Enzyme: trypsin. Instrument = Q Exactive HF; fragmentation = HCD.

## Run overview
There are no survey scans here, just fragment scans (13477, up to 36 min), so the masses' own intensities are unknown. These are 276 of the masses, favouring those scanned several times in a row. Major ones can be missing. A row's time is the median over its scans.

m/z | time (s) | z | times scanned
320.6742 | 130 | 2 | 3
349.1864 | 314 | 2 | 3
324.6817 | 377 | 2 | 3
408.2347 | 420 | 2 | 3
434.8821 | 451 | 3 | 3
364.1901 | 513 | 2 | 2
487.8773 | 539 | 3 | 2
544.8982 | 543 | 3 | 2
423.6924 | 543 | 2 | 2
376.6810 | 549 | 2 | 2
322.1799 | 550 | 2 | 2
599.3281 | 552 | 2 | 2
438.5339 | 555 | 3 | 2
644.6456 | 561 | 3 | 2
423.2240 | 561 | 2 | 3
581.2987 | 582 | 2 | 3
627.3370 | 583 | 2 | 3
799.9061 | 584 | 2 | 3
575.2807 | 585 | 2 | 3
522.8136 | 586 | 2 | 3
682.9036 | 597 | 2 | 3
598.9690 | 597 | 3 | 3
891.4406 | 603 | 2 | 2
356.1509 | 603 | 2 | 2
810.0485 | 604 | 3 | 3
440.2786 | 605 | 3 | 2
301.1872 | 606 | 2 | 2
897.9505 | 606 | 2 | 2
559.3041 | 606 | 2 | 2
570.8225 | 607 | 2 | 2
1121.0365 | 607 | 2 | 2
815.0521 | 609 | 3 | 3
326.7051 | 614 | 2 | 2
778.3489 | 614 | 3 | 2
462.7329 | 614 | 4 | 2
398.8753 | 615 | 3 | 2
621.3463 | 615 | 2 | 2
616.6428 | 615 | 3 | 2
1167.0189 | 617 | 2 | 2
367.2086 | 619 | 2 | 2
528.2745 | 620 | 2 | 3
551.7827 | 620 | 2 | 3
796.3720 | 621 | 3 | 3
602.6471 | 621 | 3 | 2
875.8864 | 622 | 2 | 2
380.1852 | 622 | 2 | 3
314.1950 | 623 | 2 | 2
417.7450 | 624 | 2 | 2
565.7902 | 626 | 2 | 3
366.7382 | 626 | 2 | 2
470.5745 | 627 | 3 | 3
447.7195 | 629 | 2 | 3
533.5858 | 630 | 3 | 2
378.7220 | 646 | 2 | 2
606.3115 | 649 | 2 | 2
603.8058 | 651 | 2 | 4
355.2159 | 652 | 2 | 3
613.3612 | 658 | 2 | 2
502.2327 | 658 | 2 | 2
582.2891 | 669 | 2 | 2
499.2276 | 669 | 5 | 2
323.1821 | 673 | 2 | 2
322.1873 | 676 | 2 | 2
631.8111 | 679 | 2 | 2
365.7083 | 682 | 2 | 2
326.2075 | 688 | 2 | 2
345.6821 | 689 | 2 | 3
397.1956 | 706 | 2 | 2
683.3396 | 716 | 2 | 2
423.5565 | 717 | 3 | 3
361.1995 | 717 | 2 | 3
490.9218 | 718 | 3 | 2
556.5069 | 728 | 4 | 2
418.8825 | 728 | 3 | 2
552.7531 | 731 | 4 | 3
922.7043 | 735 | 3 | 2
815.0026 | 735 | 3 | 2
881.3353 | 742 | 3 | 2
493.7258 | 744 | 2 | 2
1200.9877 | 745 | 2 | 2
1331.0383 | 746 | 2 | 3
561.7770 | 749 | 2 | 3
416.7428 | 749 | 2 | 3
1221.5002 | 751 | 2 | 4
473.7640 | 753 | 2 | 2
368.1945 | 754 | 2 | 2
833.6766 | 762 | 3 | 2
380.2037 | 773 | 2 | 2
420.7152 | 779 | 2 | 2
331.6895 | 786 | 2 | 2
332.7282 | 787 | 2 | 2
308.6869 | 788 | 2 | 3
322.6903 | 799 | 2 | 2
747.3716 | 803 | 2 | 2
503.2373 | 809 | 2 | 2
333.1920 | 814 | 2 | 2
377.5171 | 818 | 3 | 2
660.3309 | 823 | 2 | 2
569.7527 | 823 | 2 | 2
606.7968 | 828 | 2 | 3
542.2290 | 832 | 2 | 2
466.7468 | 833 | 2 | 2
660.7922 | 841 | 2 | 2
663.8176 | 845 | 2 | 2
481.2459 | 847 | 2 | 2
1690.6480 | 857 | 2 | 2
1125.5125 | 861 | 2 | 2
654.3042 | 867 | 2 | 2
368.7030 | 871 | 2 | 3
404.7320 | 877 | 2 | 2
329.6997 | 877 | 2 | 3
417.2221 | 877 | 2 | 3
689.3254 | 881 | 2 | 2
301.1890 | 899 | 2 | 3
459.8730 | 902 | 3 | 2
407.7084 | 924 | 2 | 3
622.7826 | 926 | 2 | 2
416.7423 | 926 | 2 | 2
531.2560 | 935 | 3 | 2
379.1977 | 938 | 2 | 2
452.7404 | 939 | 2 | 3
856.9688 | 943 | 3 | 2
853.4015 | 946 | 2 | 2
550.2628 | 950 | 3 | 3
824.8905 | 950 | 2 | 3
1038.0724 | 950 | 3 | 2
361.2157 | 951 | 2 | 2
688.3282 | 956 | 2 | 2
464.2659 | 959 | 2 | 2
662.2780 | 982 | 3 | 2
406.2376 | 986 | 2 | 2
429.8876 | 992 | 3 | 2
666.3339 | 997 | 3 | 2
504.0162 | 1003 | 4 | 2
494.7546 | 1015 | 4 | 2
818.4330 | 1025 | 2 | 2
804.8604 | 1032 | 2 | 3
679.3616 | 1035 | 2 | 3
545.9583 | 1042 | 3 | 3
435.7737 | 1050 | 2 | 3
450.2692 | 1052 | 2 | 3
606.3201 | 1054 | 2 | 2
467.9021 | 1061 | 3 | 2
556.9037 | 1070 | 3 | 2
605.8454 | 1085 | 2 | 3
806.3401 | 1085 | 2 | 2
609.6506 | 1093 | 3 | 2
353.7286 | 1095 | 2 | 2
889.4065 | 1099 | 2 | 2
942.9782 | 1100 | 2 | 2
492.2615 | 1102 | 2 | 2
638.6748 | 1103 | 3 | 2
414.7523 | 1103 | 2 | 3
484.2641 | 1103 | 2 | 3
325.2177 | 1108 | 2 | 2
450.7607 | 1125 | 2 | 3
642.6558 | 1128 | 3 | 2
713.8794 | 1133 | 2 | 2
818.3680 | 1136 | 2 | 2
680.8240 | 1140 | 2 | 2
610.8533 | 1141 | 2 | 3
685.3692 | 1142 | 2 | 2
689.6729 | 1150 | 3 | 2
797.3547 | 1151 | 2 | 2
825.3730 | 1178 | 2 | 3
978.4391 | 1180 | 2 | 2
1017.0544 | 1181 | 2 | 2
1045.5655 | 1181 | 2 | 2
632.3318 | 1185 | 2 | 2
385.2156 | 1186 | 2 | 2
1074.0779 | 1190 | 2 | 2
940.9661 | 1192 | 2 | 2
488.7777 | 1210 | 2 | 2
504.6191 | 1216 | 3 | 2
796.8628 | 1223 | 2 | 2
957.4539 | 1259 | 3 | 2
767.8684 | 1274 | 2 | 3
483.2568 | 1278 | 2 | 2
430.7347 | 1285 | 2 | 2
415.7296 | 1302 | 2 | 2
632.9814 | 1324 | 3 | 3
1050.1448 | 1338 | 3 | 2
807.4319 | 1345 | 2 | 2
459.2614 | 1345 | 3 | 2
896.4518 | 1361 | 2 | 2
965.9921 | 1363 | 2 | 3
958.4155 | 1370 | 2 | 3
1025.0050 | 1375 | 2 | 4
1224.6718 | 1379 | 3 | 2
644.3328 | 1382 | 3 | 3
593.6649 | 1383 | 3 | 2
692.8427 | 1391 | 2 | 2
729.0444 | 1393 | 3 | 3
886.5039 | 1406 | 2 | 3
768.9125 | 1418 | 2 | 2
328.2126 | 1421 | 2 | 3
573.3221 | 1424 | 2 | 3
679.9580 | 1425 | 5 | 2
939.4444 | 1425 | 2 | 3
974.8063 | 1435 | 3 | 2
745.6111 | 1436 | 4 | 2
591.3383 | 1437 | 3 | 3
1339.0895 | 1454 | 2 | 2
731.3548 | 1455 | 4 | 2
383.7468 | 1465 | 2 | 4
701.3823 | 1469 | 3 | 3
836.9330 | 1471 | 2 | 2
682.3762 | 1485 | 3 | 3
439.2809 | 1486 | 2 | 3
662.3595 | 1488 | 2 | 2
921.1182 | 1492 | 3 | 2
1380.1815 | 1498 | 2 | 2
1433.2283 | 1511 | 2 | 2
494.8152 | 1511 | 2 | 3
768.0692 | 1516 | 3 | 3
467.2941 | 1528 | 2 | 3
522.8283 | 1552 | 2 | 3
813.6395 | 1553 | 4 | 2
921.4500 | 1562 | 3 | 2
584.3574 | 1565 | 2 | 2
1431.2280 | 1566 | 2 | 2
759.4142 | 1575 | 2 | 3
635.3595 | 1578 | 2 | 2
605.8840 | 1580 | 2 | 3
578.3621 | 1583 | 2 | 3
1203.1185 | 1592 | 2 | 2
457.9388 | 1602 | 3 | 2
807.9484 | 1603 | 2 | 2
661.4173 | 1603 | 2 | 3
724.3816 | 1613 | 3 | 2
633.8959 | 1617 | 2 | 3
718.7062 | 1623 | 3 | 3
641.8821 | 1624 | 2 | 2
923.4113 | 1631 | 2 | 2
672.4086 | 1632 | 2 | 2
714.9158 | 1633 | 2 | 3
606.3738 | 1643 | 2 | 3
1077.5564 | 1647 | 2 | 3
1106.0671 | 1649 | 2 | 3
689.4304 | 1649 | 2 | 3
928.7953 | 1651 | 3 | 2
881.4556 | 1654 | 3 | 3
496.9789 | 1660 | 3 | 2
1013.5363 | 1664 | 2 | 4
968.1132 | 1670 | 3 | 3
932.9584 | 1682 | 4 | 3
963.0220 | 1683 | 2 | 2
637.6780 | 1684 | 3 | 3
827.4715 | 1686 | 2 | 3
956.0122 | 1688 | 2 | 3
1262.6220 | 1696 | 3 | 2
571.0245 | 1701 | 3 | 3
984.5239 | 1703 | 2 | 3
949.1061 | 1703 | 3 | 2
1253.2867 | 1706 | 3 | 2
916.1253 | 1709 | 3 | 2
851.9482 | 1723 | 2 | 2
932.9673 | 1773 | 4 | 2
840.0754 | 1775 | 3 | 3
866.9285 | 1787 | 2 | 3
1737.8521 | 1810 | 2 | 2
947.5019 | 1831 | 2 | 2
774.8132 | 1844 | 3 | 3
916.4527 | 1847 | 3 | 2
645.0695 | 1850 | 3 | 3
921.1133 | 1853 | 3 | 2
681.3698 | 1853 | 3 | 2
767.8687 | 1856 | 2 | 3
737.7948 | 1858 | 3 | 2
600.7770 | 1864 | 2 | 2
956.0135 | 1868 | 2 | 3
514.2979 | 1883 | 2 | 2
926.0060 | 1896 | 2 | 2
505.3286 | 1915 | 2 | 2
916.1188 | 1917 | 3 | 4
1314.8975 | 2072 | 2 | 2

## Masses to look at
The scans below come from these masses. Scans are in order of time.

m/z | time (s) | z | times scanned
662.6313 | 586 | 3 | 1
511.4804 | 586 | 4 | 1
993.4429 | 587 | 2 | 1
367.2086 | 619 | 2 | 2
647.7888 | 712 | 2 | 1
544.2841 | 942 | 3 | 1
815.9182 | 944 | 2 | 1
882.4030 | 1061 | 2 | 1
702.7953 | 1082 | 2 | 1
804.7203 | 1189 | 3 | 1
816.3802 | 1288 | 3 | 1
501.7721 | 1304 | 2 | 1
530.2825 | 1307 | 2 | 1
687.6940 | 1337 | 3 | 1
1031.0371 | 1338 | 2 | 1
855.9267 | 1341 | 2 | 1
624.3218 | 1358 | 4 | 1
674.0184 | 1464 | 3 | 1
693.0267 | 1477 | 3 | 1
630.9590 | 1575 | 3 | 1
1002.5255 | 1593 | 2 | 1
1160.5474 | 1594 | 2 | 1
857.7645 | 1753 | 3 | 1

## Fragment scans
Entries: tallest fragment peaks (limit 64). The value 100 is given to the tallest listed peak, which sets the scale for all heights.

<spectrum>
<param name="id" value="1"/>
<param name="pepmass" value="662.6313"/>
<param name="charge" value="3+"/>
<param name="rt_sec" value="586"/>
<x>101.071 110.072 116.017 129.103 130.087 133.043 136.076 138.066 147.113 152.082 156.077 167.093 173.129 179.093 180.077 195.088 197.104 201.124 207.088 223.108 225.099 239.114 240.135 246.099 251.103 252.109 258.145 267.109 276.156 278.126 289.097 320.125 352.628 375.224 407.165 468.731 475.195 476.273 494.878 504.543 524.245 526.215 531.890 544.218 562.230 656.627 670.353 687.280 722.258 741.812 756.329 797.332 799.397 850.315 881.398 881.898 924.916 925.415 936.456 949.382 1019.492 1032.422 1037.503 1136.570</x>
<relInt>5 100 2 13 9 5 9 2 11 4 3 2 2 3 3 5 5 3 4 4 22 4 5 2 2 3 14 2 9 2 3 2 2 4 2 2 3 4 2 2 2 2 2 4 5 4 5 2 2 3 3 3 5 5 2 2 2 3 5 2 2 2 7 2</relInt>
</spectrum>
Ranked matches:
1. HSSYSC(+57.02)QVTHEGHTVEK [99%]
Explained peaks: {"110.072": "Imm-H", "225.099": "b2", "258.145": "y2-H2O", "129.103": "y1-H2O", "147.113": "y1", "276.156": "y2", "130.087": "y1-NH3", "136.076": "Imm-Y", "1037.503": "y9", "936.456": "y8", "562.230": "b5", "850.315": "b7", "799.397": "y7", "101.071": "Imm-Q", "195.088": "int(GH)", "670.353": "y6", "197.104": "a2", "133.043": "Imm-C(cam)", "239.114": "int(TH)", "207.088": "b2-H2O", "375.224": "y3", "544.218": "b5-H2O", "223.108": "int(SY-CO)", "476.273": "y4", "656.627": "p-H2O^3", "925.415": "y16^2 iso1", "797.332": "b14-H2O^2", "475.195": "b4", "289.097": "int(C(+57.02)Q)", "201.124": "int(VT)", "722.258": "b6", "468.731": "y8^2", "1032.422": "b9-H2O", "924.916": "y16^2", "1136.570": "y10", "251.103": "int(SY)", "881.898": "y15^2 iso1", "167.093": "int(GH-CO)", "352.628": "b6-H2O^2", "881.398": "y15^2", "949.382": "b8", "173.129": "int(VT-CO)", "267.109": "int(HE)", "687.280": "b12^2", "1019.492": "y9-H2O"}

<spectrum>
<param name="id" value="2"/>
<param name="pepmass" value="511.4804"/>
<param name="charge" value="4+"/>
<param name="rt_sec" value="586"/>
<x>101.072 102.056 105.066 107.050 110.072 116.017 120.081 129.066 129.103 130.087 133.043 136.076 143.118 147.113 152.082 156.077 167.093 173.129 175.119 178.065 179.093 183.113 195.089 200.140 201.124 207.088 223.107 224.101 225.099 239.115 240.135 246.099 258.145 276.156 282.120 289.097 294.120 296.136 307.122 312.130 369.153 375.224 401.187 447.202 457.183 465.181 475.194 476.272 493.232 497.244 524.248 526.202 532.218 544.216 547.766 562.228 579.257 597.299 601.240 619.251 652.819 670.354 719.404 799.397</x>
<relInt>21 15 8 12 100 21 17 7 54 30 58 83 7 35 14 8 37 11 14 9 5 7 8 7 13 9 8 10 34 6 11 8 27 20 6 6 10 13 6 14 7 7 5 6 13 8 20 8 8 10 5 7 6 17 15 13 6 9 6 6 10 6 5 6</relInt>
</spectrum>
Against scan 1, the neutral mass is about 57.02 Da heavier. Recurring here: scan 1's b4, b5, y1, y2, y3, y4, y6 and y7. Moved by the same mass, divided by the ion's charge: scan 1's y8^2 to 497.244.
Ranked matches:
1. HSSYSC(+57.02)QVTH(+57.02)EGHTVEK [70%]
Explained peaks: {"110.072": "Imm-H", "136.076": "Imm-Y", "133.043": "Imm-C(cam)", "129.103": "y1-H2O", "167.093": "int(GH-CO)", "147.113": "y1", "225.099": "b2", "130.087": "y1-NH3", "258.145": "y2-H2O", "101.072": "Imm-Q", "276.156": "y2", "475.194": "b4", "544.216": "b5-H2O", "547.766": "y9^2", "102.056": "Imm-E", "312.130": "b3", "562.228": "b5", "296.136": "int(TH(+57.02))", "457.183": "b4-H2O", "201.124": "int(VT)", "173.129": "int(VT-CO)", "294.120": "b3-H2O", "652.819": "y11-NH3^2", "497.244": "y8^2", "207.088": "b2-H2O", "597.299": "y10^2", "195.089": "int(GH)", "476.272": "y4", "375.224": "y3", "183.113": "int(VT-H2O)", "670.354": "y6", "239.115": "int(HT)", "289.097": "int(C(+57.02)Q)", "799.397": "y7", "447.202": "a4", "524.248": "int(VTH(+57.02)E)"}

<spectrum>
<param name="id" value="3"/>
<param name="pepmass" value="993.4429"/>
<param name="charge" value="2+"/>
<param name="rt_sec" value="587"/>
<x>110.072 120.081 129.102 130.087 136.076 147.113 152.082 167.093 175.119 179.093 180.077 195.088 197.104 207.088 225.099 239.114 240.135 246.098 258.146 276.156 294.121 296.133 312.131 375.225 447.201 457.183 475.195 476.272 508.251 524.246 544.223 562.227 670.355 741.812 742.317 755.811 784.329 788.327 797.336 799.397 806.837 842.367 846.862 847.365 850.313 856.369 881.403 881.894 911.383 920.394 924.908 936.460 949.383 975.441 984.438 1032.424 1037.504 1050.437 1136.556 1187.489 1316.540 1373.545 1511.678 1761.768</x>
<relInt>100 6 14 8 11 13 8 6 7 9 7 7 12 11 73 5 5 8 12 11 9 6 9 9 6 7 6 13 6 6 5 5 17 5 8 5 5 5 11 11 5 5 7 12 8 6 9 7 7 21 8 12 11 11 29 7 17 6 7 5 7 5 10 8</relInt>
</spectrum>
Same neutral mass as scan 1, in a different charge state and at about the same time. The peaks in common include scan 1's y4, y6, y7, y8, y9, y10, y15^2 and y16^2.
Ranked matches:
1. HSSYSC(+57.02)QVTHEGHTVEK [99%]
Explained peaks: {"110.072": "Imm-H", "225.099": "b2", "984.438": "p-H2O^2", "920.394": "b16^2", "1037.504": "y9", "670.355": "y6", "129.102": "y1-H2O", "476.272": "y4", "147.113": "y1", "936.460": "y8", "258.146": "y2-H2O", "197.104": "a2", "847.365": "b15-NH3^2", "799.397": "y7", "797.336": "b14-H2O^2", "136.076": "Imm-Y", "276.156": "y2", "949.383": "b8", "207.088": "b2-H2O", "1511.678": "y13", "881.403": "y15^2", "312.131": "b3", "294.121": "b3-H2O", "375.225": "y3", "1761.768": "y15", "850.313": "b7", "924.908": "y16^2", "130.087": "y1-NH3", "846.862": "b15-H2O^2", "1032.424": "b9-H2O", "1316.540": "b11", "195.088": "int(GH)", "1136.556": "y10", "457.183": "b4-H2O", "911.383": "b16-H2O^2", "475.195": "b4", "447.201": "a4", "1050.437": "b9", "167.093": "int(GH-CO)", "1187.489": "b10", "755.811": "b13^2", "562.227": "b5", "544.223": "b5-H2O", "239.114": "int(TH)", "1373.545": "b12"}

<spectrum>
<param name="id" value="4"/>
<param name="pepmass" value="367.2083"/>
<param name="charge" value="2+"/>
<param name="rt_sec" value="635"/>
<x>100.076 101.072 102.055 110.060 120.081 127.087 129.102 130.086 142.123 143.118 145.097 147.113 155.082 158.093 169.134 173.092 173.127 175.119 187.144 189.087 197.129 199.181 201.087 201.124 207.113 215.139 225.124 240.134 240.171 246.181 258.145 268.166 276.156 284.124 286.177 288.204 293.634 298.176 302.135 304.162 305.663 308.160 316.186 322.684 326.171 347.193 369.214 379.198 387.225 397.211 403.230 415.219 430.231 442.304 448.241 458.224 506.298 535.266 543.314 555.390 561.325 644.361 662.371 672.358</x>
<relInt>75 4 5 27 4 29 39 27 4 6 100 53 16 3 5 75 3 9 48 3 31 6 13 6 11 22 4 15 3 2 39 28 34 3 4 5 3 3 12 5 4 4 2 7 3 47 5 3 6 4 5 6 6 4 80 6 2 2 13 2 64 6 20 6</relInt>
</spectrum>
Ranked matches:
1. ATLTAEK [99%]
Explained peaks: {"145.097": "a2", "448.241": "y4", "173.092": "b2", "561.325": "y5", "147.113": "y1", "187.144": "int(TL-CO)", "347.193": "y3", "129.102": "y1-H2O", "258.145": "y2-H2O", "276.156": "y2", "197.129": "int(TL-H2O)", "268.166": "b3-H2O", "130.086": "y1-NH3", "215.139": "int(TL)", "662.371": "y6", "155.082": "b2-H2O", "543.314": "y5-H2O", "201.087": "int(AE)", "302.135": "int(TAE)", "322.684": "y6-H2O^2", "415.219": "int(LTAE)", "387.225": "b4", "644.361": "y6-H2O", "430.231": "y4-H2O", "369.214": "b4-H2O", "102.055": "Imm-E", "286.177": "b3", "298.176": "int(TLT-H2O)", "284.124": "int(TAE-H2O)", "316.186": "int(TLT)"}

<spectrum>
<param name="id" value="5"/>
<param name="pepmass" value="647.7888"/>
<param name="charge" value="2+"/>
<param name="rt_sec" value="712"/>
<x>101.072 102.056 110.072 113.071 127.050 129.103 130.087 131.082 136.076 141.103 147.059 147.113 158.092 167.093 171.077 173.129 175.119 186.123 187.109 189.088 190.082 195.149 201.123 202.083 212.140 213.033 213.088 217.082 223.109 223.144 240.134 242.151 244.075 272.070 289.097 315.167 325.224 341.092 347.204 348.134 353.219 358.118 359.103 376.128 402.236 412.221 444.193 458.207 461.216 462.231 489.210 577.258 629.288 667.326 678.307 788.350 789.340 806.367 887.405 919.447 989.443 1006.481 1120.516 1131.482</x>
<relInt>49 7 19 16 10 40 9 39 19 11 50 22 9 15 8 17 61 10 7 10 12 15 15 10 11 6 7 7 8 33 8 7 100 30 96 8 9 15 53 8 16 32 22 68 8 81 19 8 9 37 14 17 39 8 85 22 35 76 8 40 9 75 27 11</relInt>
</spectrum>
Ranked matches:
1. (+43.01)-MNSLQTDDTAR [80%]
Explained peaks: {"289.097": "b2", "678.307": "y6", "806.367": "y7", "1006.481": "y9", "376.128": "b3", "175.119": "y1", "347.204": "y3", "147.059": "a1", "101.072": "Imm-Q", "919.447": "y8", "462.231": "y4", "789.340": "y7-NH3", "358.118": "b3-H2O", "272.070": "b2-NH3", "1120.516": "y10", "359.103": "b3-NH3", "788.350": "y7-H2O", "577.258": "y5", "173.129": "int(SL-CO)", "201.123": "int(SL)", "489.210": "b4", "202.083": "int(NS)", "189.088": "int(TD-CO)", "461.216": "a4", "158.092": "y1-NH3", "348.134": "a3", "315.167": "int(NSL)", "242.151": "int(LQ)", "217.082": "int(TD)"}

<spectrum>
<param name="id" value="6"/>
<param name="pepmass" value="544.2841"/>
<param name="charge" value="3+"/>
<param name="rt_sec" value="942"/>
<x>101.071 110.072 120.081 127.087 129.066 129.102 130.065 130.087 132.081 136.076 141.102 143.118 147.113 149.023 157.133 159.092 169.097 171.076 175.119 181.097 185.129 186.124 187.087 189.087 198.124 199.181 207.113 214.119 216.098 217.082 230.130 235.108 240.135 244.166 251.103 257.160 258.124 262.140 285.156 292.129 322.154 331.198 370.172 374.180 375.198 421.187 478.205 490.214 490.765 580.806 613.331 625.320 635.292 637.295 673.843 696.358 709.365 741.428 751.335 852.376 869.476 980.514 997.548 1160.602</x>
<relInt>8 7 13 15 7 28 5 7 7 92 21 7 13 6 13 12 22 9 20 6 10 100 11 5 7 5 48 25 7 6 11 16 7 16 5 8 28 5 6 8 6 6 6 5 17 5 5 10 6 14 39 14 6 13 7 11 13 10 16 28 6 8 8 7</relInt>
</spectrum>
Ranked matches:
1. NVAWYQQKPGQSPK [99%]
Explained peaks: {"186.124": "a2", "136.076": "Imm-Y", "613.331": "y6", "258.124": "int(AW)", "129.102": "y1-H2O", "214.119": "b2", "244.166": "y2", "580.806": "y10^2", "147.113": "y1", "709.365": "y12^2", "159.092": "Imm-W", "230.130": "y4^2", "741.428": "y7", "101.071": "Imm-Q", "292.129": "int(YQ)", "980.514": "y9-NH3", "257.160": "a3", "997.548": "y9", "673.843": "y11^2", "1160.602": "y10", "216.098": "int(QS)", "130.087": "y1-NH3", "331.198": "y3", "370.172": "int(PGQS)", "285.156": "b3", "490.765": "y9-NH3^2", "421.187": "int(AWY)"}

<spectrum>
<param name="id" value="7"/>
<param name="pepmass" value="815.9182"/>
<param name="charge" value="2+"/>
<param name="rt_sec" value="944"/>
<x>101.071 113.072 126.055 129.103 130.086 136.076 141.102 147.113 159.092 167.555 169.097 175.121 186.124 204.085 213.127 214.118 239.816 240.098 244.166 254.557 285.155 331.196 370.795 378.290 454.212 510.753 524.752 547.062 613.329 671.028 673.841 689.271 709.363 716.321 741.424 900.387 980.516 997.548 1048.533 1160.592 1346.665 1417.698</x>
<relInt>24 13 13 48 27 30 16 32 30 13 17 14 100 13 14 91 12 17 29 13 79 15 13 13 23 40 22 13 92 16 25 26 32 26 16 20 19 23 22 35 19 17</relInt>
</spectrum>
The same neutral mass as scan 6, at another charge and at about the same time. The peaks in common include that scan's y2, y3, y6, y7, y9, y10, y11^2 and y12^2.
Ranked matches:
1. NVAWYQQKPGQSPK [99%]
Explained peaks: {"186.124": "a2", "613.329": "y6", "214.118": "b2", "285.155": "b3", "129.103": "y1-H2O", "1160.592": "y10", "709.363": "y12^2", "147.113": "y1", "136.076": "Imm-Y", "159.092": "Imm-W", "244.166": "y2", "130.086": "y1-NH3", "673.841": "y11^2", "101.071": "Imm-Q", "454.212": "b4-NH3", "997.548": "y9", "1346.665": "y11", "980.516": "y9-NH3", "1417.698": "y12", "741.424": "y7", "331.196": "y3"}

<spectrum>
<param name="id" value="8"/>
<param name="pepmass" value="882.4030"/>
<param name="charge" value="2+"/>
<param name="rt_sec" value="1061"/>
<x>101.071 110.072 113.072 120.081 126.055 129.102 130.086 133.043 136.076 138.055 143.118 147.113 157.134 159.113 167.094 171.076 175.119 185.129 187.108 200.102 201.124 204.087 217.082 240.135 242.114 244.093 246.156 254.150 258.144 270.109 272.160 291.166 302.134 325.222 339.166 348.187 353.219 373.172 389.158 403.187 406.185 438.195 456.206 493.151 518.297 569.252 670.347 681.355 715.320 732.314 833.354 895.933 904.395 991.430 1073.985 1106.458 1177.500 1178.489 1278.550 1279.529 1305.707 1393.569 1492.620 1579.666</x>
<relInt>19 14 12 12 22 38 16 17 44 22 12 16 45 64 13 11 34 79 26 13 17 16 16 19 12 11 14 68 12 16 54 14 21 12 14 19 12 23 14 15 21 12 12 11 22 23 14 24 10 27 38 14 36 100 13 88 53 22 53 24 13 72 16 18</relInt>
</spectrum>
Ranked matches:
1. IASVDTADSATYYC(+57.02)AR [75%]
Explained peaks: {"991.430": "y8", "1106.458": "y9", "185.129": "b2", "1393.569": "y12", "254.150": "b3-H2O", "159.113": "int(SV-CO)", "272.160": "b3", "1278.550": "y11", "1177.500": "y10", "157.134": "a2", "136.076": "Imm-Y", "833.354": "y6", "904.395": "y7", "175.119": "y1", "732.314": "y5", "187.108": "int(SV)", "569.252": "y4", "373.172": "int(ASVD)", "406.185": "y3", "302.134": "int(SVD)", "240.135": "int(ASV-H2O)", "1579.666": "y14", "133.043": "Imm-C(cam)", "1492.620": "y13", "217.082": "int(DT)", "389.158": "y3-NH3", "246.156": "y2", "353.219": "b4-H2O", "258.144": "int(ASV)"}

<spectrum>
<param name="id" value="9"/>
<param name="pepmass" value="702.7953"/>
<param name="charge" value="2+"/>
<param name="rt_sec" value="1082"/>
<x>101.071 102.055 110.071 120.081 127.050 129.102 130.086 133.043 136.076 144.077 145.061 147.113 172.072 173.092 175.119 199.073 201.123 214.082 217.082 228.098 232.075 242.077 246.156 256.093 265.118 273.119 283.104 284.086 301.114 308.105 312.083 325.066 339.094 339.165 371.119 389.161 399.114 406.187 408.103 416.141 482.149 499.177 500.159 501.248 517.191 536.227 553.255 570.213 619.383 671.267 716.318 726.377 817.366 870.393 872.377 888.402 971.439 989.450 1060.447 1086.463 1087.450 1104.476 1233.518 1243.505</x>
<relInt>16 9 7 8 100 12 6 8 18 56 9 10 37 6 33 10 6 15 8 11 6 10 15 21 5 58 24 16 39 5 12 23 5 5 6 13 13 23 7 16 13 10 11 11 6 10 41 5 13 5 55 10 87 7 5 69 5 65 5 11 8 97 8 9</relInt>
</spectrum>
Ranked matches:
1. (+57.02)-NEDTATYFC(+57.02)AR [85%]
Explained peaks: {"1104.476": "y9", "817.366": "y6", "888.402": "y7", "989.450": "y8", "273.119": "a2", "144.077": "a1", "716.318": "y5", "553.255": "y4", "301.114": "b2", "172.072": "b1", "175.119": "y1", "283.104": "b2-H2O", "406.187": "y3", "136.076": "Imm-Y", "284.086": "b2-NH3", "416.141": "b3", "246.156": "y2", "389.161": "y3-NH3", "399.114": "b3-NH3", "500.159": "b4-NH3", "1086.463": "y9-H2O", "199.073": "int(DT-H2O)", "536.227": "y4-NH3", "499.177": "b4-H2O", "102.055": "Imm-E", "217.082": "int(DT)", "1087.450": "y9-NH3", "1233.518": "y10", "120.081": "Imm-F", "133.043": "Imm-C(cam)", "870.393": "y7-H2O", "232.075": "int(C(+57.02)A)", "517.191": "b4", "173.092": "int(TA)", "265.118": "int(TY)", "308.105": "int(FC(+57.02))", "570.213": "b5-H2O", "671.267": "b6-H2O", "971.439": "y8-H2O"}

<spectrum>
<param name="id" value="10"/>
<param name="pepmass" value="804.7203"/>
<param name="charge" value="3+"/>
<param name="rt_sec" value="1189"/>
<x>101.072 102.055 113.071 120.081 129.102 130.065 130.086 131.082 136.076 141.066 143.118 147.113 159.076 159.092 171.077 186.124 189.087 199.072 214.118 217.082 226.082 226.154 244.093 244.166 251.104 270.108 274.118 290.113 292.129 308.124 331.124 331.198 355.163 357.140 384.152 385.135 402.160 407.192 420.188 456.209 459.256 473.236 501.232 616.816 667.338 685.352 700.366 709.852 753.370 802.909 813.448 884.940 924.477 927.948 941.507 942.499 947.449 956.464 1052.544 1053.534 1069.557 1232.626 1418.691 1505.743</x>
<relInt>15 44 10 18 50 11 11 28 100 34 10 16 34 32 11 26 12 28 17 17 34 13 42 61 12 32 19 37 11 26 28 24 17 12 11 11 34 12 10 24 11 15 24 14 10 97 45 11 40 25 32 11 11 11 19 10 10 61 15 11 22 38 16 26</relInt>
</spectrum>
Ranked matches:
1. ASENVGSYVSWYQQKPEQSPK [75%]
Explained peaks: {"136.076": "Imm-Y", "685.352": "y6", "244.166": "y2", "956.464": "y16^2", "129.102": "y1-H2O", "102.055": "Imm-E", "244.093": "int(EN)", "753.370": "y12^2", "1232.626": "y10", "290.113": "int(GSY-H2O)", "141.066": "b2-H2O", "402.160": "b4", "226.082": "int(EN-H2O)", "159.076": "b2", "270.108": "b3-H2O", "159.092": "Imm-W", "813.448": "y7", "331.124": "int(SEN)", "131.082": "a2", "199.072": "int(SE-H2O)", "1505.743": "y12", "186.124": "int(NV-CO)", "308.124": "int(GSY)", "802.909": "y13^2", "331.198": "y3", "501.232": "b5", "1069.557": "y9", "941.507": "y8", "274.118": "int(SW)", "217.082": "int(SE)", "355.163": "int(PEQ)", "214.118": "int(NV)", "147.113": "y1", "1418.691": "y11", "101.072": "Imm-Q", "1052.544": "y9-NH3", "473.236": "a5", "616.816": "y10^2", "226.154": "y2-H2O", "251.104": "int(SY)", "189.087": "int(SE-CO)", "407.192": "int(VGSY)", "385.135": "b4-NH3", "384.152": "b4-H2O", "924.477": "y8-NH3", "927.948": "y15^2", "709.852": "y11^2", "130.086": "y1-NH3", "292.129": "int(YQ)", "459.256": "y4", "947.449": "y16-H2O^2", "420.188": "int(YQQ)", "667.338": "y6-H2O"}

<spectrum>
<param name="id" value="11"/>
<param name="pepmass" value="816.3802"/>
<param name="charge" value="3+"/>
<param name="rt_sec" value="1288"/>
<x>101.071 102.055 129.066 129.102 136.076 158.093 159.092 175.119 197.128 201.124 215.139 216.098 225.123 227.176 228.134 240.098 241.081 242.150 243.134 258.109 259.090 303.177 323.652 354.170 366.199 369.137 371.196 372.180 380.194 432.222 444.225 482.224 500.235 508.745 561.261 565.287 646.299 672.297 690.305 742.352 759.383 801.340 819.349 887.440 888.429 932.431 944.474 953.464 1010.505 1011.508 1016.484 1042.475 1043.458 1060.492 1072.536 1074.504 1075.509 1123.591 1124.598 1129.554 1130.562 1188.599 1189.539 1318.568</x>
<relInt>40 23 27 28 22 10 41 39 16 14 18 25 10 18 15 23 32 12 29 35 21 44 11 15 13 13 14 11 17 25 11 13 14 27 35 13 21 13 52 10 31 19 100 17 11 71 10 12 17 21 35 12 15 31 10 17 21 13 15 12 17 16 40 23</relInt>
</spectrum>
Ranked matches:
1. KM(+15.99)QQNIQELEEQLEEEEGAR [99%]
Explained peaks: {"819.349": "y7", "932.431": "y8", "690.305": "y6", "303.177": "y3", "101.071": "Imm-Q", "1189.539": "y10", "175.119": "y1", "258.109": "int(QE)", "561.261": "y5", "1016.484": "b8", "241.081": "int(EE-H2O)", "1060.492": "y9", "759.383": "b6", "243.134": "int(EL)", "508.745": "b8^2", "129.066": "int(GA)", "432.222": "y4", "1318.568": "y11", "240.098": "int(QE-H2O)", "102.055": "Imm-E", "259.090": "int(EE)", "646.299": "b5", "801.340": "y7-H2O", "215.139": "int(EL-CO)", "380.194": "b6^2", "887.440": "b7", "1043.458": "y9-NH3", "228.134": "int(NI)", "500.235": "b8-NH3^2", "672.297": "y6-H2O", "565.287": "b9^2", "242.150": "int(IQ)", "1042.475": "y9-H2O", "444.225": "b7^2", "323.652": "b5^2", "225.123": "int(EL-H2O)", "158.093": "y1-NH3", "742.352": "b6-NH3"}

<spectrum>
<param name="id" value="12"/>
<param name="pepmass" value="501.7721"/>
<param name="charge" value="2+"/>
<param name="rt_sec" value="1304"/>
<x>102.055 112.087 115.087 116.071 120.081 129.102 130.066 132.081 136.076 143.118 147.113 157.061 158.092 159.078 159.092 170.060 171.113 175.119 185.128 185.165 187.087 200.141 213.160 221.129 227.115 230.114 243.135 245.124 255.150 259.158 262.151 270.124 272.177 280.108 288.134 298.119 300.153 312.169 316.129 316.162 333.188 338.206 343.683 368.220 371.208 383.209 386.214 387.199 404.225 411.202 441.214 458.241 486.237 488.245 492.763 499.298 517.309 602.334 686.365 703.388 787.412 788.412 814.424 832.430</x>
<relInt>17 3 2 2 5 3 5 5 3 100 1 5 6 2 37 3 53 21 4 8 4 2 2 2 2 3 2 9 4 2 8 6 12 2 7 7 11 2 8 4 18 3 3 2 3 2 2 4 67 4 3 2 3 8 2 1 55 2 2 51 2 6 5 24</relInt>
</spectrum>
Ranked matches:
1. GLEWIAASR [99%]
Explained peaks: {"143.118": "a2", "404.225": "y4", "517.309": "y5", "171.113": "b2", "703.388": "y6", "159.092": "Imm-W", "832.430": "y7", "175.119": "y1", "333.188": "y3", "102.055": "Imm-E", "300.153": "b3", "245.124": "y2-NH3", "316.129": "int(EW)", "262.151": "y2", "298.119": "int(EW-H2O)", "288.134": "int(EW-CO)", "158.092": "y1-NH3", "814.424": "y7-H2O", "387.199": "y4-NH3", "316.162": "y3-NH3", "185.128": "int(IA)", "486.237": "b4", "112.087": "Imm-R-NH3", "343.683": "y6-NH3^2", "230.114": "int(AAS)", "371.208": "int(WIA)", "386.214": "y4-H2O", "686.365": "y6-NH3", "492.763": "p-H2O^2", "243.135": "int(LE)", "458.241": "a4", "259.158": "y5^2", "499.298": "y5-H2O"}

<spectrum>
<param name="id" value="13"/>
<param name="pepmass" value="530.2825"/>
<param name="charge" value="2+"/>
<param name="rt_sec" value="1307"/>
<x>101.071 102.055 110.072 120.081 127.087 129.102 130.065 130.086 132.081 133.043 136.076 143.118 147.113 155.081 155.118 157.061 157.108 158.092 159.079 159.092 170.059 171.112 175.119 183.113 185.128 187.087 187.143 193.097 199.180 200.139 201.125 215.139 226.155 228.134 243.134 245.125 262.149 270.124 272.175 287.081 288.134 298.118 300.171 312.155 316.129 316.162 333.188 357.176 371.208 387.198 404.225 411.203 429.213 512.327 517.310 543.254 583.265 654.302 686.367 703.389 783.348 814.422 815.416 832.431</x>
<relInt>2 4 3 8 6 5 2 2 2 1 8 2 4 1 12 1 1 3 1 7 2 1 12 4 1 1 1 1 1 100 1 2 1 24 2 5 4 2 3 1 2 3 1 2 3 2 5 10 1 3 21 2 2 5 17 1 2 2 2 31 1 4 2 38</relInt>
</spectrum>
Compared with scan 12, this peptide measures about 57.02 Da heavier. The peaks in common include that scan's y1, y2, y3, y4, y5, y6 and y7. Shifted by that mass: that scan's b2 to 228.134, b3 to 357.176, b4 to 543.254.
Ranked matches:
1. (+57.02)-GLEWIAASR [70%]
Explained peaks: {"200.139": "a2", "832.431": "y7", "703.389": "y6", "228.134": "b2", "404.225": "y4", "517.310": "y5", "175.119": "y1", "357.176": "b3", "159.092": "Imm-W", "333.188": "y3", "245.125": "y2-NH3", "262.149": "y2", "814.422": "y7-H2O", "102.055": "Imm-E", "272.175": "int(WI-CO)", "158.092": "y1-NH3", "387.198": "y4-NH3", "316.129": "int(EW)", "298.118": "int(EW-H2O)", "411.203": "int(LEW-H2O)", "215.139": "int(LE-CO)", "288.134": "int(EW-CO)", "243.134": "int(LE)", "429.213": "int(LEW)", "316.162": "y3-NH3", "686.367": "y6-NH3", "371.208": "int(WIA)", "543.254": "b4", "185.128": "int(IA)", "300.171": "int(WI)", "157.108": "y1-H2O"}

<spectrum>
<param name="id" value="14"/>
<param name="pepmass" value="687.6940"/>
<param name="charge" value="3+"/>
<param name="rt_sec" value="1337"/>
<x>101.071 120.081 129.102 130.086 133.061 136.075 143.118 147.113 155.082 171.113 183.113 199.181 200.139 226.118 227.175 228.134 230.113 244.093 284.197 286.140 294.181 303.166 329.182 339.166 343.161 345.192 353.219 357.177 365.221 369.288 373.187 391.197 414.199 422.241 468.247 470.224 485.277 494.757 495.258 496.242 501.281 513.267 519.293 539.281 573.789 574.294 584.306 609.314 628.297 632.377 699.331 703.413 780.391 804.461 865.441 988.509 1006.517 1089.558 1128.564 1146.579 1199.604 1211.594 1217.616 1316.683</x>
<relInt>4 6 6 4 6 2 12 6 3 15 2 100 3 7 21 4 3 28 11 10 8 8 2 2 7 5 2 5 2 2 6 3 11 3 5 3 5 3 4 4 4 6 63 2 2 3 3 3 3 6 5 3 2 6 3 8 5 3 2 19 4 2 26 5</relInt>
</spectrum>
Ranked matches:
1. (+57.02)-IIGLDQVAGMSDTALPGAFK [40%]
2. IIGLDQVAGM(+57.02)SDTALPGAFK [15%]
3. IIGLD(+57.02)QVAGMSDTALPGAFK [10%]
Explained peaks for the leading candidate: {"519.293": "y5", "171.113": "b1", "143.118": "a1", "284.197": "b2", "414.199": "int(GLDQ)", "286.140": "int(GLD)", "988.509": "y10-H2O", "294.181": "y2", "226.118": "int(PGA)", "343.161": "int(DQV)", "147.113": "y1", "632.377": "y6", "373.187": "int(PGAF)", "804.461": "y8", "129.102": "y1-H2O", "120.081": "Imm-F", "1006.517": "y10", "357.177": "int(LDQ)", "101.071": "Imm-Q", "228.134": "int(VAG)", "130.086": "y1-NH3", "703.413": "y7", "422.241": "y4", "494.757": "y10-H2O^2", "574.294": "y17^3", "365.221": "y3", "183.113": "y3^2"}

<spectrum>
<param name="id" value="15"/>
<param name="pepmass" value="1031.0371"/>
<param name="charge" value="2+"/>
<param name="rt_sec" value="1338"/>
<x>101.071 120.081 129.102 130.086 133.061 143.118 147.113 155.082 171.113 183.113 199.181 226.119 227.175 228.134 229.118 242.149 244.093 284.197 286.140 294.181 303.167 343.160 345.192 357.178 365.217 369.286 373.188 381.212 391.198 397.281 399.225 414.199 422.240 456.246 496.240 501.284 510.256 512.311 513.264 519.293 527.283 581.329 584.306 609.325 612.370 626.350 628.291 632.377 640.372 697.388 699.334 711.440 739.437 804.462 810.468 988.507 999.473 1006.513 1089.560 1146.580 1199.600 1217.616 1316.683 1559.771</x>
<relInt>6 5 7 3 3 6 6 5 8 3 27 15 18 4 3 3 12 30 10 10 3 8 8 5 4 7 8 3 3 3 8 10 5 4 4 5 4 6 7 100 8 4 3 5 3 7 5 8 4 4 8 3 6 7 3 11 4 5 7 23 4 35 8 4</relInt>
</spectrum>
Ranked matches: unassigned

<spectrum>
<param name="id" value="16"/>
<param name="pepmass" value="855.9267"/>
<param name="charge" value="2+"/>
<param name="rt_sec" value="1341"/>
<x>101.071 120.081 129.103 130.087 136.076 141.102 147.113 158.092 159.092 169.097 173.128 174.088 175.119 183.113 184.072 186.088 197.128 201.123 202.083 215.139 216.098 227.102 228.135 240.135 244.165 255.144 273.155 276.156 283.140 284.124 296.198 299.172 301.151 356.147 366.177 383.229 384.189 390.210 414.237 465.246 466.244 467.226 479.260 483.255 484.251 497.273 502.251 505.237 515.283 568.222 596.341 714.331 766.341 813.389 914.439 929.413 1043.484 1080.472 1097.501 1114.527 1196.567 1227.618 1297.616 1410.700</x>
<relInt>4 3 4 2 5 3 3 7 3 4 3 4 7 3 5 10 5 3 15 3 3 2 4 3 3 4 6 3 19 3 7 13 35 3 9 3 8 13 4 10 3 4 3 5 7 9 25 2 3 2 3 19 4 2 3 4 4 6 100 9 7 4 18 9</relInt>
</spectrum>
Ranked matches:
1. NSVITVPAYFNDSQR [99%]
Explained peaks: {"1097.501": "y9", "301.151": "b3", "283.140": "b3-H2O", "1297.616": "y11", "202.083": "b2", "390.210": "y3", "497.273": "b5-H2O", "1410.700": "y12", "1196.567": "y10", "175.119": "y1", "158.092": "y1-NH3", "1080.472": "y9-NH3", "273.155": "a3", "136.076": "Imm-Y", "184.072": "b2-H2O", "197.128": "int(VP)", "414.237": "b4", "174.088": "a2", "101.071": "Imm-Q", "169.097": "int(PA)", "929.413": "y7", "596.341": "b6-H2O", "173.128": "int(TV-CO)", "216.098": "int(SQ)", "201.123": "int(TV)", "215.139": "int(IT)", "515.283": "b5", "183.113": "int(TV-H2O)", "141.102": "int(PA-CO)", "284.124": "b3-NH3", "120.081": "Imm-F", "505.237": "y4"}

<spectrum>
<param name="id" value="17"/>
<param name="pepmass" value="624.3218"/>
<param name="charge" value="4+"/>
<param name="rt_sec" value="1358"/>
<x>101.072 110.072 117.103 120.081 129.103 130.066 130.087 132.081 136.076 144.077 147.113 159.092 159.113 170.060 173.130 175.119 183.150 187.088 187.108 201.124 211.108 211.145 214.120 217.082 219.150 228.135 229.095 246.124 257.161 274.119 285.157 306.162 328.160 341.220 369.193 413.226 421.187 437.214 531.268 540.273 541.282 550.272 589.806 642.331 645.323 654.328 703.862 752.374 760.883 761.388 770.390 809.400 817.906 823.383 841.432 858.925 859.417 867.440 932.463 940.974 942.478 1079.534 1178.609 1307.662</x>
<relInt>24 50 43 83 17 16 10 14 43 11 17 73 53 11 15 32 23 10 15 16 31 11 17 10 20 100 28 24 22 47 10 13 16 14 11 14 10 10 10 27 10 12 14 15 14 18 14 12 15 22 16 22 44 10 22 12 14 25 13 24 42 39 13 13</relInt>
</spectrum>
Ranked matches:
1. VQISWFVNNVEVHTAQTQTHR [99%]
Explained peaks: {"228.135": "b2", "120.081": "Imm-F", "159.092": "Imm-W", "110.072": "Imm-H", "274.119": "int(SW)", "817.906": "y14^2", "942.478": "y8", "1079.534": "y9", "175.119": "y1", "211.108": "b2-NH3", "229.095": "int(NN)", "540.273": "y9^2", "867.440": "y15^2", "940.974": "y16^2", "246.124": "int(SW-CO)", "101.072": "Imm-Q", "761.388": "y13^2 iso1", "841.432": "y7", "654.328": "y11^2", "214.120": "int(VN)", "201.124": "int(IS)", "770.390": "y6", "328.160": "int(VNN)", "173.130": "int(IS-CO)", "642.331": "y5", "760.883": "y13^2", "645.323": "y11-H2O^2", "703.862": "y12^2", "341.220": "b3", "589.806": "y10^2", "413.226": "y3", "1178.609": "y10", "932.463": "y16-NH3^2", "858.925": "y15-NH3^2", "531.268": "y9-H2O^2", "541.282": "y4", "421.187": "int(SWF)"}

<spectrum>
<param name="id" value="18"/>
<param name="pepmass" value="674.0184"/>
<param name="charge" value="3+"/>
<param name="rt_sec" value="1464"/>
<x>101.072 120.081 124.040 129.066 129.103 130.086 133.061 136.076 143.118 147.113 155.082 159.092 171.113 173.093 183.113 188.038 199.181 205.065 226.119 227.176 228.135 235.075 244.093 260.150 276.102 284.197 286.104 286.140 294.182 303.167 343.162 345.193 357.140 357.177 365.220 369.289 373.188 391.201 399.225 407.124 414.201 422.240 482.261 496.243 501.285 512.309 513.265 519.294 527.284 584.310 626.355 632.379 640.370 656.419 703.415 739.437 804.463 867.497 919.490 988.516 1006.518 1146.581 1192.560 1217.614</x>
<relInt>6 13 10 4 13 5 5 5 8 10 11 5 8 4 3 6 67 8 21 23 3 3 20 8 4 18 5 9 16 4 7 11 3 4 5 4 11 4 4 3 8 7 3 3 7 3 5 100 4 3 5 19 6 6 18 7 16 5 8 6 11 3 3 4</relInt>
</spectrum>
Ranked matches:
1. IIGLDQVAGM(+15.99)SDTALPGAFK [99%]
Explained peaks: {"519.294": "y5", "199.181": "a2", "227.176": "b2", "226.119": "int(PGA)", "244.093": "int(DQ)", "632.379": "y6", "284.197": "b3", "703.415": "y7", "294.182": "y2", "804.463": "y8", "129.103": "y1-H2O", "120.081": "Imm-F", "1006.518": "y10", "155.082": "int(PG)", "373.188": "int(PGAF)", "147.113": "y1", "286.140": "int(GLD)", "171.113": "int(IG)", "414.201": "int(GLDQ)", "143.118": "int(IG-CO)", "205.065": "int(GM(+15.99))", "919.490": "y9", "260.150": "y5^2", "739.437": "b7", "343.162": "int(DQV)", "422.240": "y4", "640.370": "b6", "101.072": "Imm-Q", "988.516": "y10-H2O", "130.086": "y1-NH3", "365.220": "y3", "867.497": "b9", "399.225": "int(IGLD)", "173.093": "int(TA)", "1217.614": "y13-CH4SO", "276.102": "int(AGM(+15.99))", "357.177": "int(LDQ)", "129.066": "int(AG)", "228.135": "int(QV)", "1146.581": "y12-CH4SO", "1192.560": "y12-H2O", "183.113": "y3^2", "512.309": "b5", "407.124": "int(GM(+15.99)SD)", "235.075": "int(M(+15.99)S)"}

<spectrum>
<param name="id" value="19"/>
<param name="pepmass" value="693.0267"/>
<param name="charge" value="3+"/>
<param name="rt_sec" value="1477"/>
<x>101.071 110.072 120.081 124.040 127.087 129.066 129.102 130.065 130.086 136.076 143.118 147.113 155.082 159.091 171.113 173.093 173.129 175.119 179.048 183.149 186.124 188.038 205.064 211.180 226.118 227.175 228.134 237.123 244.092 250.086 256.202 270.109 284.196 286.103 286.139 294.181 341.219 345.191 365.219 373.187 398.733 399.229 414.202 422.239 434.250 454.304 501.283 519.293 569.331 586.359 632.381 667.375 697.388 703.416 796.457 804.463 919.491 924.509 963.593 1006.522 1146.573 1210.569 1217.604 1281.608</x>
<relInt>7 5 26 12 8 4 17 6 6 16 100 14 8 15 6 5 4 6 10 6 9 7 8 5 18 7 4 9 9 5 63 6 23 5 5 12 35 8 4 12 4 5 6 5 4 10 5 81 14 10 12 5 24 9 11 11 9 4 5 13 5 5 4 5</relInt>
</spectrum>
Compared with scan 18, the neutral mass is about 57.02 Da heavier. Recurring here: scan 18's y3, y4, y5, y6, y7, y8, y9 and y10. Shifted by that mass: scan 18's b2 to 284.196, b3 to 341.219, b5 to 569.331, b6 to 697.388, b7 to 796.457.
Ranked matches:
1. (+57.02)-IIGLDQVAGM(+15.99)SDTALPGAFK [90%]
Explained peaks: {"143.118": "a1", "519.293": "y5", "256.202": "a2", "341.219": "b3", "120.081": "Imm-F", "697.388": "b6", "284.196": "b2", "226.118": "int(PGA)", "129.102": "y1-H2O", "569.331": "b5", "147.113": "y1", "1006.522": "y10", "632.381": "y6", "294.181": "y2", "373.187": "int(PGAF)", "804.463": "y8", "796.457": "b7", "454.304": "b4", "919.491": "y9", "244.092": "int(DQ)", "703.416": "y7", "205.064": "int(GM(+15.99))", "155.082": "int(PG)", "127.087": "int(PG-CO)", "101.071": "Imm-Q", "130.086": "y1-NH3", "171.113": "b1", "414.202": "int(GLDQ)", "173.093": "int(TA)", "1210.569": "y12", "286.139": "int(GLD)", "1281.608": "y13", "422.239": "y4", "1146.573": "y12-CH4SO", "129.066": "int(AG)", "228.134": "int(QV)", "924.509": "b9", "365.219": "y3"}

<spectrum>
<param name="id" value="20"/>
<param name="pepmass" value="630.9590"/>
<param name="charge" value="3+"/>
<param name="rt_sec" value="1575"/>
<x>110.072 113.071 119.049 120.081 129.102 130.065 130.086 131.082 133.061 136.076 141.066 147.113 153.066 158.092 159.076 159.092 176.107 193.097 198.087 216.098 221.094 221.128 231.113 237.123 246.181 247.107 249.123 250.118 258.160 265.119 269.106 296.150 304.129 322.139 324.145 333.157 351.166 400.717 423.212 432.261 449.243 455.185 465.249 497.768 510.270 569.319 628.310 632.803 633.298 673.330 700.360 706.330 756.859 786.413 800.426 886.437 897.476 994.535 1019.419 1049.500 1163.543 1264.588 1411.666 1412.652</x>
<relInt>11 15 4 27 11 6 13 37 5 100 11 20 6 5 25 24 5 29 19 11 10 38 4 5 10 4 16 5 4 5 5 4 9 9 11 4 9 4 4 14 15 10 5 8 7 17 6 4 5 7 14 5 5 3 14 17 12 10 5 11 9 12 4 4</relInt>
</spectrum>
Ranked matches:
1. ASGYTFTNYWMHWVK [99%]
Explained peaks: {"136.076": "Imm-Y", "221.128": "int(TF-CO)", "131.082": "a2", "193.097": "int(GY-CO)", "120.081": "Imm-F", "159.076": "b2", "159.092": "Imm-W", "147.113": "y1", "198.087": "b3-H2O", "569.319": "y4", "886.437": "y6", "249.123": "int(TF)", "432.261": "y3", "700.360": "y5", "130.086": "y1-NH3", "1264.588": "y9", "141.066": "b2-H2O", "216.098": "b3", "1049.500": "y7", "129.102": "y1-H2O", "110.072": "Imm-H", "324.145": "int(HW)", "246.181": "y2", "221.094": "int(GY)", "455.185": "int(WMH)", "304.129": "int(GYT-H2O)", "1163.543": "y8", "322.139": "int(GYT)", "237.123": "int(YT-CO)", "706.330": "y10^2", "269.106": "int(MH)", "265.119": "int(YT)", "756.859": "y11^2", "1411.666": "y10", "632.803": "y9^2", "231.113": "int(TF-H2O)", "423.212": "int(HWV)", "296.150": "int(HW-CO)", "247.107": "int(YT-H2O)"}

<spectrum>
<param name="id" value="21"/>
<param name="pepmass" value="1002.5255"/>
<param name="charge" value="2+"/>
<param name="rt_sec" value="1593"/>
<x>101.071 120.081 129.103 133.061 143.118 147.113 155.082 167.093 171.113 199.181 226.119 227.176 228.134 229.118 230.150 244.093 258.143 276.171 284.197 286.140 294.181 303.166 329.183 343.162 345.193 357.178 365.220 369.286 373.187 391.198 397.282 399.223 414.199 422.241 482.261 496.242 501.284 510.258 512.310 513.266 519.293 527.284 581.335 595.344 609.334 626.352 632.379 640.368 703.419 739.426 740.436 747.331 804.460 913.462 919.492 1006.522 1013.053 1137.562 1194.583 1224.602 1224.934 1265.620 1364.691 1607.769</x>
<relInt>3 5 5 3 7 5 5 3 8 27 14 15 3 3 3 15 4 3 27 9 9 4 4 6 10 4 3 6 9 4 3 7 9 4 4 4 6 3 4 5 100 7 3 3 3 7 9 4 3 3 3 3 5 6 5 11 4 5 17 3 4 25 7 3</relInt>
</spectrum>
Compared with scan 18, this peptide measures about 16.00 Da lighter. The peaks in common include that scan's y3, y4, y5, y6, y7, y8, y9 and y10.
Ranked matches:
1. IIGLDQVAGMSDTALPGAFK [99%]
Explained peaks: {"519.293": "y5", "284.197": "b3", "199.181": "a2", "1265.620": "y13", "1194.583": "y12", "227.176": "b2", "244.093": "int(DQ)", "226.119": "int(PGA)", "1006.522": "y10", "294.181": "y2", "286.140": "int(GLD)", "632.379": "y6", "414.199": "int(GLDQ)", "373.187": "int(PGAF)", "171.113": "int(IG)", "399.223": "int(IGLD)", "143.118": "int(IG-CO)", "1364.691": "y14", "343.162": "int(DQV)", "369.286": "a4", "1137.562": "y11", "147.113": "y1", "804.460": "y8", "155.082": "int(PG)", "129.103": "y1-H2O", "120.081": "Imm-F", "919.492": "y9", "357.178": "int(LDQ)", "422.241": "y4", "512.310": "b5", "640.368": "b6", "101.071": "Imm-Q", "703.419": "y7", "228.134": "int(QV)", "397.282": "b4", "229.118": "int(LD)", "276.171": "y2-H2O", "1607.769": "y16", "365.220": "y3", "739.426": "b7"}

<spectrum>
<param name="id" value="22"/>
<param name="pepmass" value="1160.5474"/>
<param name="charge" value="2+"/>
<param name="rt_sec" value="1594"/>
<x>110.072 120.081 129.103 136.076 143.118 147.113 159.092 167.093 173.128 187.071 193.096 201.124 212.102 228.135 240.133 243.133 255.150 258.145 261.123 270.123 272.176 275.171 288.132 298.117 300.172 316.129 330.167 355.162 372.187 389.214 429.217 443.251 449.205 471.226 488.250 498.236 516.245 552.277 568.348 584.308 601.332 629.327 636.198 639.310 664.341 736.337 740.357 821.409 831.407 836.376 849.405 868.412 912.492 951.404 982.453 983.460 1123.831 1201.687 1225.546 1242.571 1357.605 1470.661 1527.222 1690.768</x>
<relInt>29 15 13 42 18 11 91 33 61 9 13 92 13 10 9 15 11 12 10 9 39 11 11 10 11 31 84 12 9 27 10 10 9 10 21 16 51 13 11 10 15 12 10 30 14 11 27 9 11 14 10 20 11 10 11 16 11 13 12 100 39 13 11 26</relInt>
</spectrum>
Ranked matches:
1. SLEWIGYIDPYNGGTTYNQK at M+1 [99%]
Explained peaks: {"1242.571": "y11", "201.124": "b2", "159.092": "Imm-W", "330.167": "b3", "173.128": "a2", "516.245": "b4", "136.076": "Imm-Y", "272.176": "int(WI-CO)", "1357.605": "y12", "316.129": "int(EW)", "389.214": "y3", "1690.768": "y15", "488.250": "a4", "868.412": "y8", "498.236": "b4-H2O", "983.460": "y9 iso1", "601.332": "a5", "243.133": "int(LE)", "129.103": "y1-H2O", "552.277": "y4", "1470.661": "y13", "258.145": "y2-NH3", "629.327": "b5", "1225.546": "y11-NH3", "288.132": "int(EW-CO)", "147.113": "y1", "982.453": "y9", "275.171": "y2", "300.172": "int(WI)", "831.407": "b7-H2O", "298.117": "int(EW-H2O)", "261.123": "int(PY)", "849.405": "b7", "372.187": "y3-NH3", "449.205": "int(GYID)"}

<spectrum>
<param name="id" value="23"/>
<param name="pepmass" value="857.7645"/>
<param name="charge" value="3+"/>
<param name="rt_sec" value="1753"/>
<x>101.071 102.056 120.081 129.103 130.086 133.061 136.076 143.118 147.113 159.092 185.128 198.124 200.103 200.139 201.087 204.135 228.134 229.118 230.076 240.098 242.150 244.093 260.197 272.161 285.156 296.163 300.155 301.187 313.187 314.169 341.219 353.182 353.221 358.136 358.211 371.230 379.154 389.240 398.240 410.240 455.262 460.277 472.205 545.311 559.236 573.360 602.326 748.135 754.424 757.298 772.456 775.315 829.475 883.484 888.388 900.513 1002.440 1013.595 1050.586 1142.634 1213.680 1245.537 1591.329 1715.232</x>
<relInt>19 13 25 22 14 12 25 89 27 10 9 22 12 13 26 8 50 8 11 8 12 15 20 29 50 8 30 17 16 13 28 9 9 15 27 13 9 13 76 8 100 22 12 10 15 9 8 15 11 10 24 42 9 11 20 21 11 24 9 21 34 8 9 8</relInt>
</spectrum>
Ranked matches:
1. (+57.02)-LEGDSTDLNDQIAELQAQIAELK [60%]
2. LE(+57.02)GDSTDLNDQIAELQAQIAELK [15%]
Explained peaks for the leading candidate: {"143.118": "a1", "775.315": "b7", "1213.680": "y11", "300.155": "b2", "272.161": "a2", "147.113": "y1", "772.456": "y7", "1013.595": "y9", "129.103": "y1-H2O", "460.277": "y4", "900.513": "y8", "1142.634": "y10", "260.197": "y2", "888.388": "b8", "101.071": "Imm-Q", "313.187": "int(QIA)", "559.236": "b5", "358.136": "int(NDQ)", "130.086": "y1-NH3", "314.169": "int(IAE)", "102.056": "Imm-E", "389.240": "y3", "371.230": "y3-H2O", "472.205": "b4", "1002.440": "b9", "883.484": "y8-NH3", "757.298": "b7-H2O", "573.360": "y5", "296.163": "int(IAE-H2O)"}

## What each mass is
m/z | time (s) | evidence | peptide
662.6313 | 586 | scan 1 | HSSYSC(+57.02)QVTHEGHTVEK
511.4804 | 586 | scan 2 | HSSYSC(+57.02)QVTH(+57.02)EGHTVEK (uncertain)
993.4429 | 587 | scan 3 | HSSYSC(+57.02)QVTHEGHTVEK
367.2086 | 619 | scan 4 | ATLTAEK
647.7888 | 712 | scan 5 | (+43.01)-MNSLQTDDTAR (uncertain)
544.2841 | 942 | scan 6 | NVAWYQQKPGQSPK
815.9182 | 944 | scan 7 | NVAWYQQKPGQSPK
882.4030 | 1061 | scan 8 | IASVDTADSATYYC(+57.02)AR (uncertain)
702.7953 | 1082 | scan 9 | (+57.02)-NEDTATYFC(+57.02)AR
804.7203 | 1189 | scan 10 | ASENVGSYVSWYQQKPEQSPK (uncertain)
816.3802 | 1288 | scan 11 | KM(+15.99)QQNIQELEEQLEEEEGAR
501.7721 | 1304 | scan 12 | GLEWIAASR
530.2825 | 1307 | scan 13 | (+57.02)-GLEWIAASR (uncertain)
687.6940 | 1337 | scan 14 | (+57.02)-IIGLDQVAGMSDTALPGAFK (only a guess)
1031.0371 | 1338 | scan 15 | unassigned
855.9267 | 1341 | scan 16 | NSVITVPAYFNDSQR
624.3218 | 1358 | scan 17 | VQISWFVNNVEVHTAQTQTHR
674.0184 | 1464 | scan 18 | IIGLDQVAGM(+15.99)SDTALPGAFK
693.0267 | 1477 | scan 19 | (+57.02)-IIGLDQVAGM(+15.99)SDTALPGAFK
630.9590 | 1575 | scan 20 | ASGYTFTNYWMHWVK
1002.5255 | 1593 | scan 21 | IIGLDQVAGMSDTALPGAFK
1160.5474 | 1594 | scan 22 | SLEWIGYIDPYNGGTTYNQK at M+1
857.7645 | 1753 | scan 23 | (+57.02)-LEGDSTDLNDQIAELQAQIAELK (uncertain)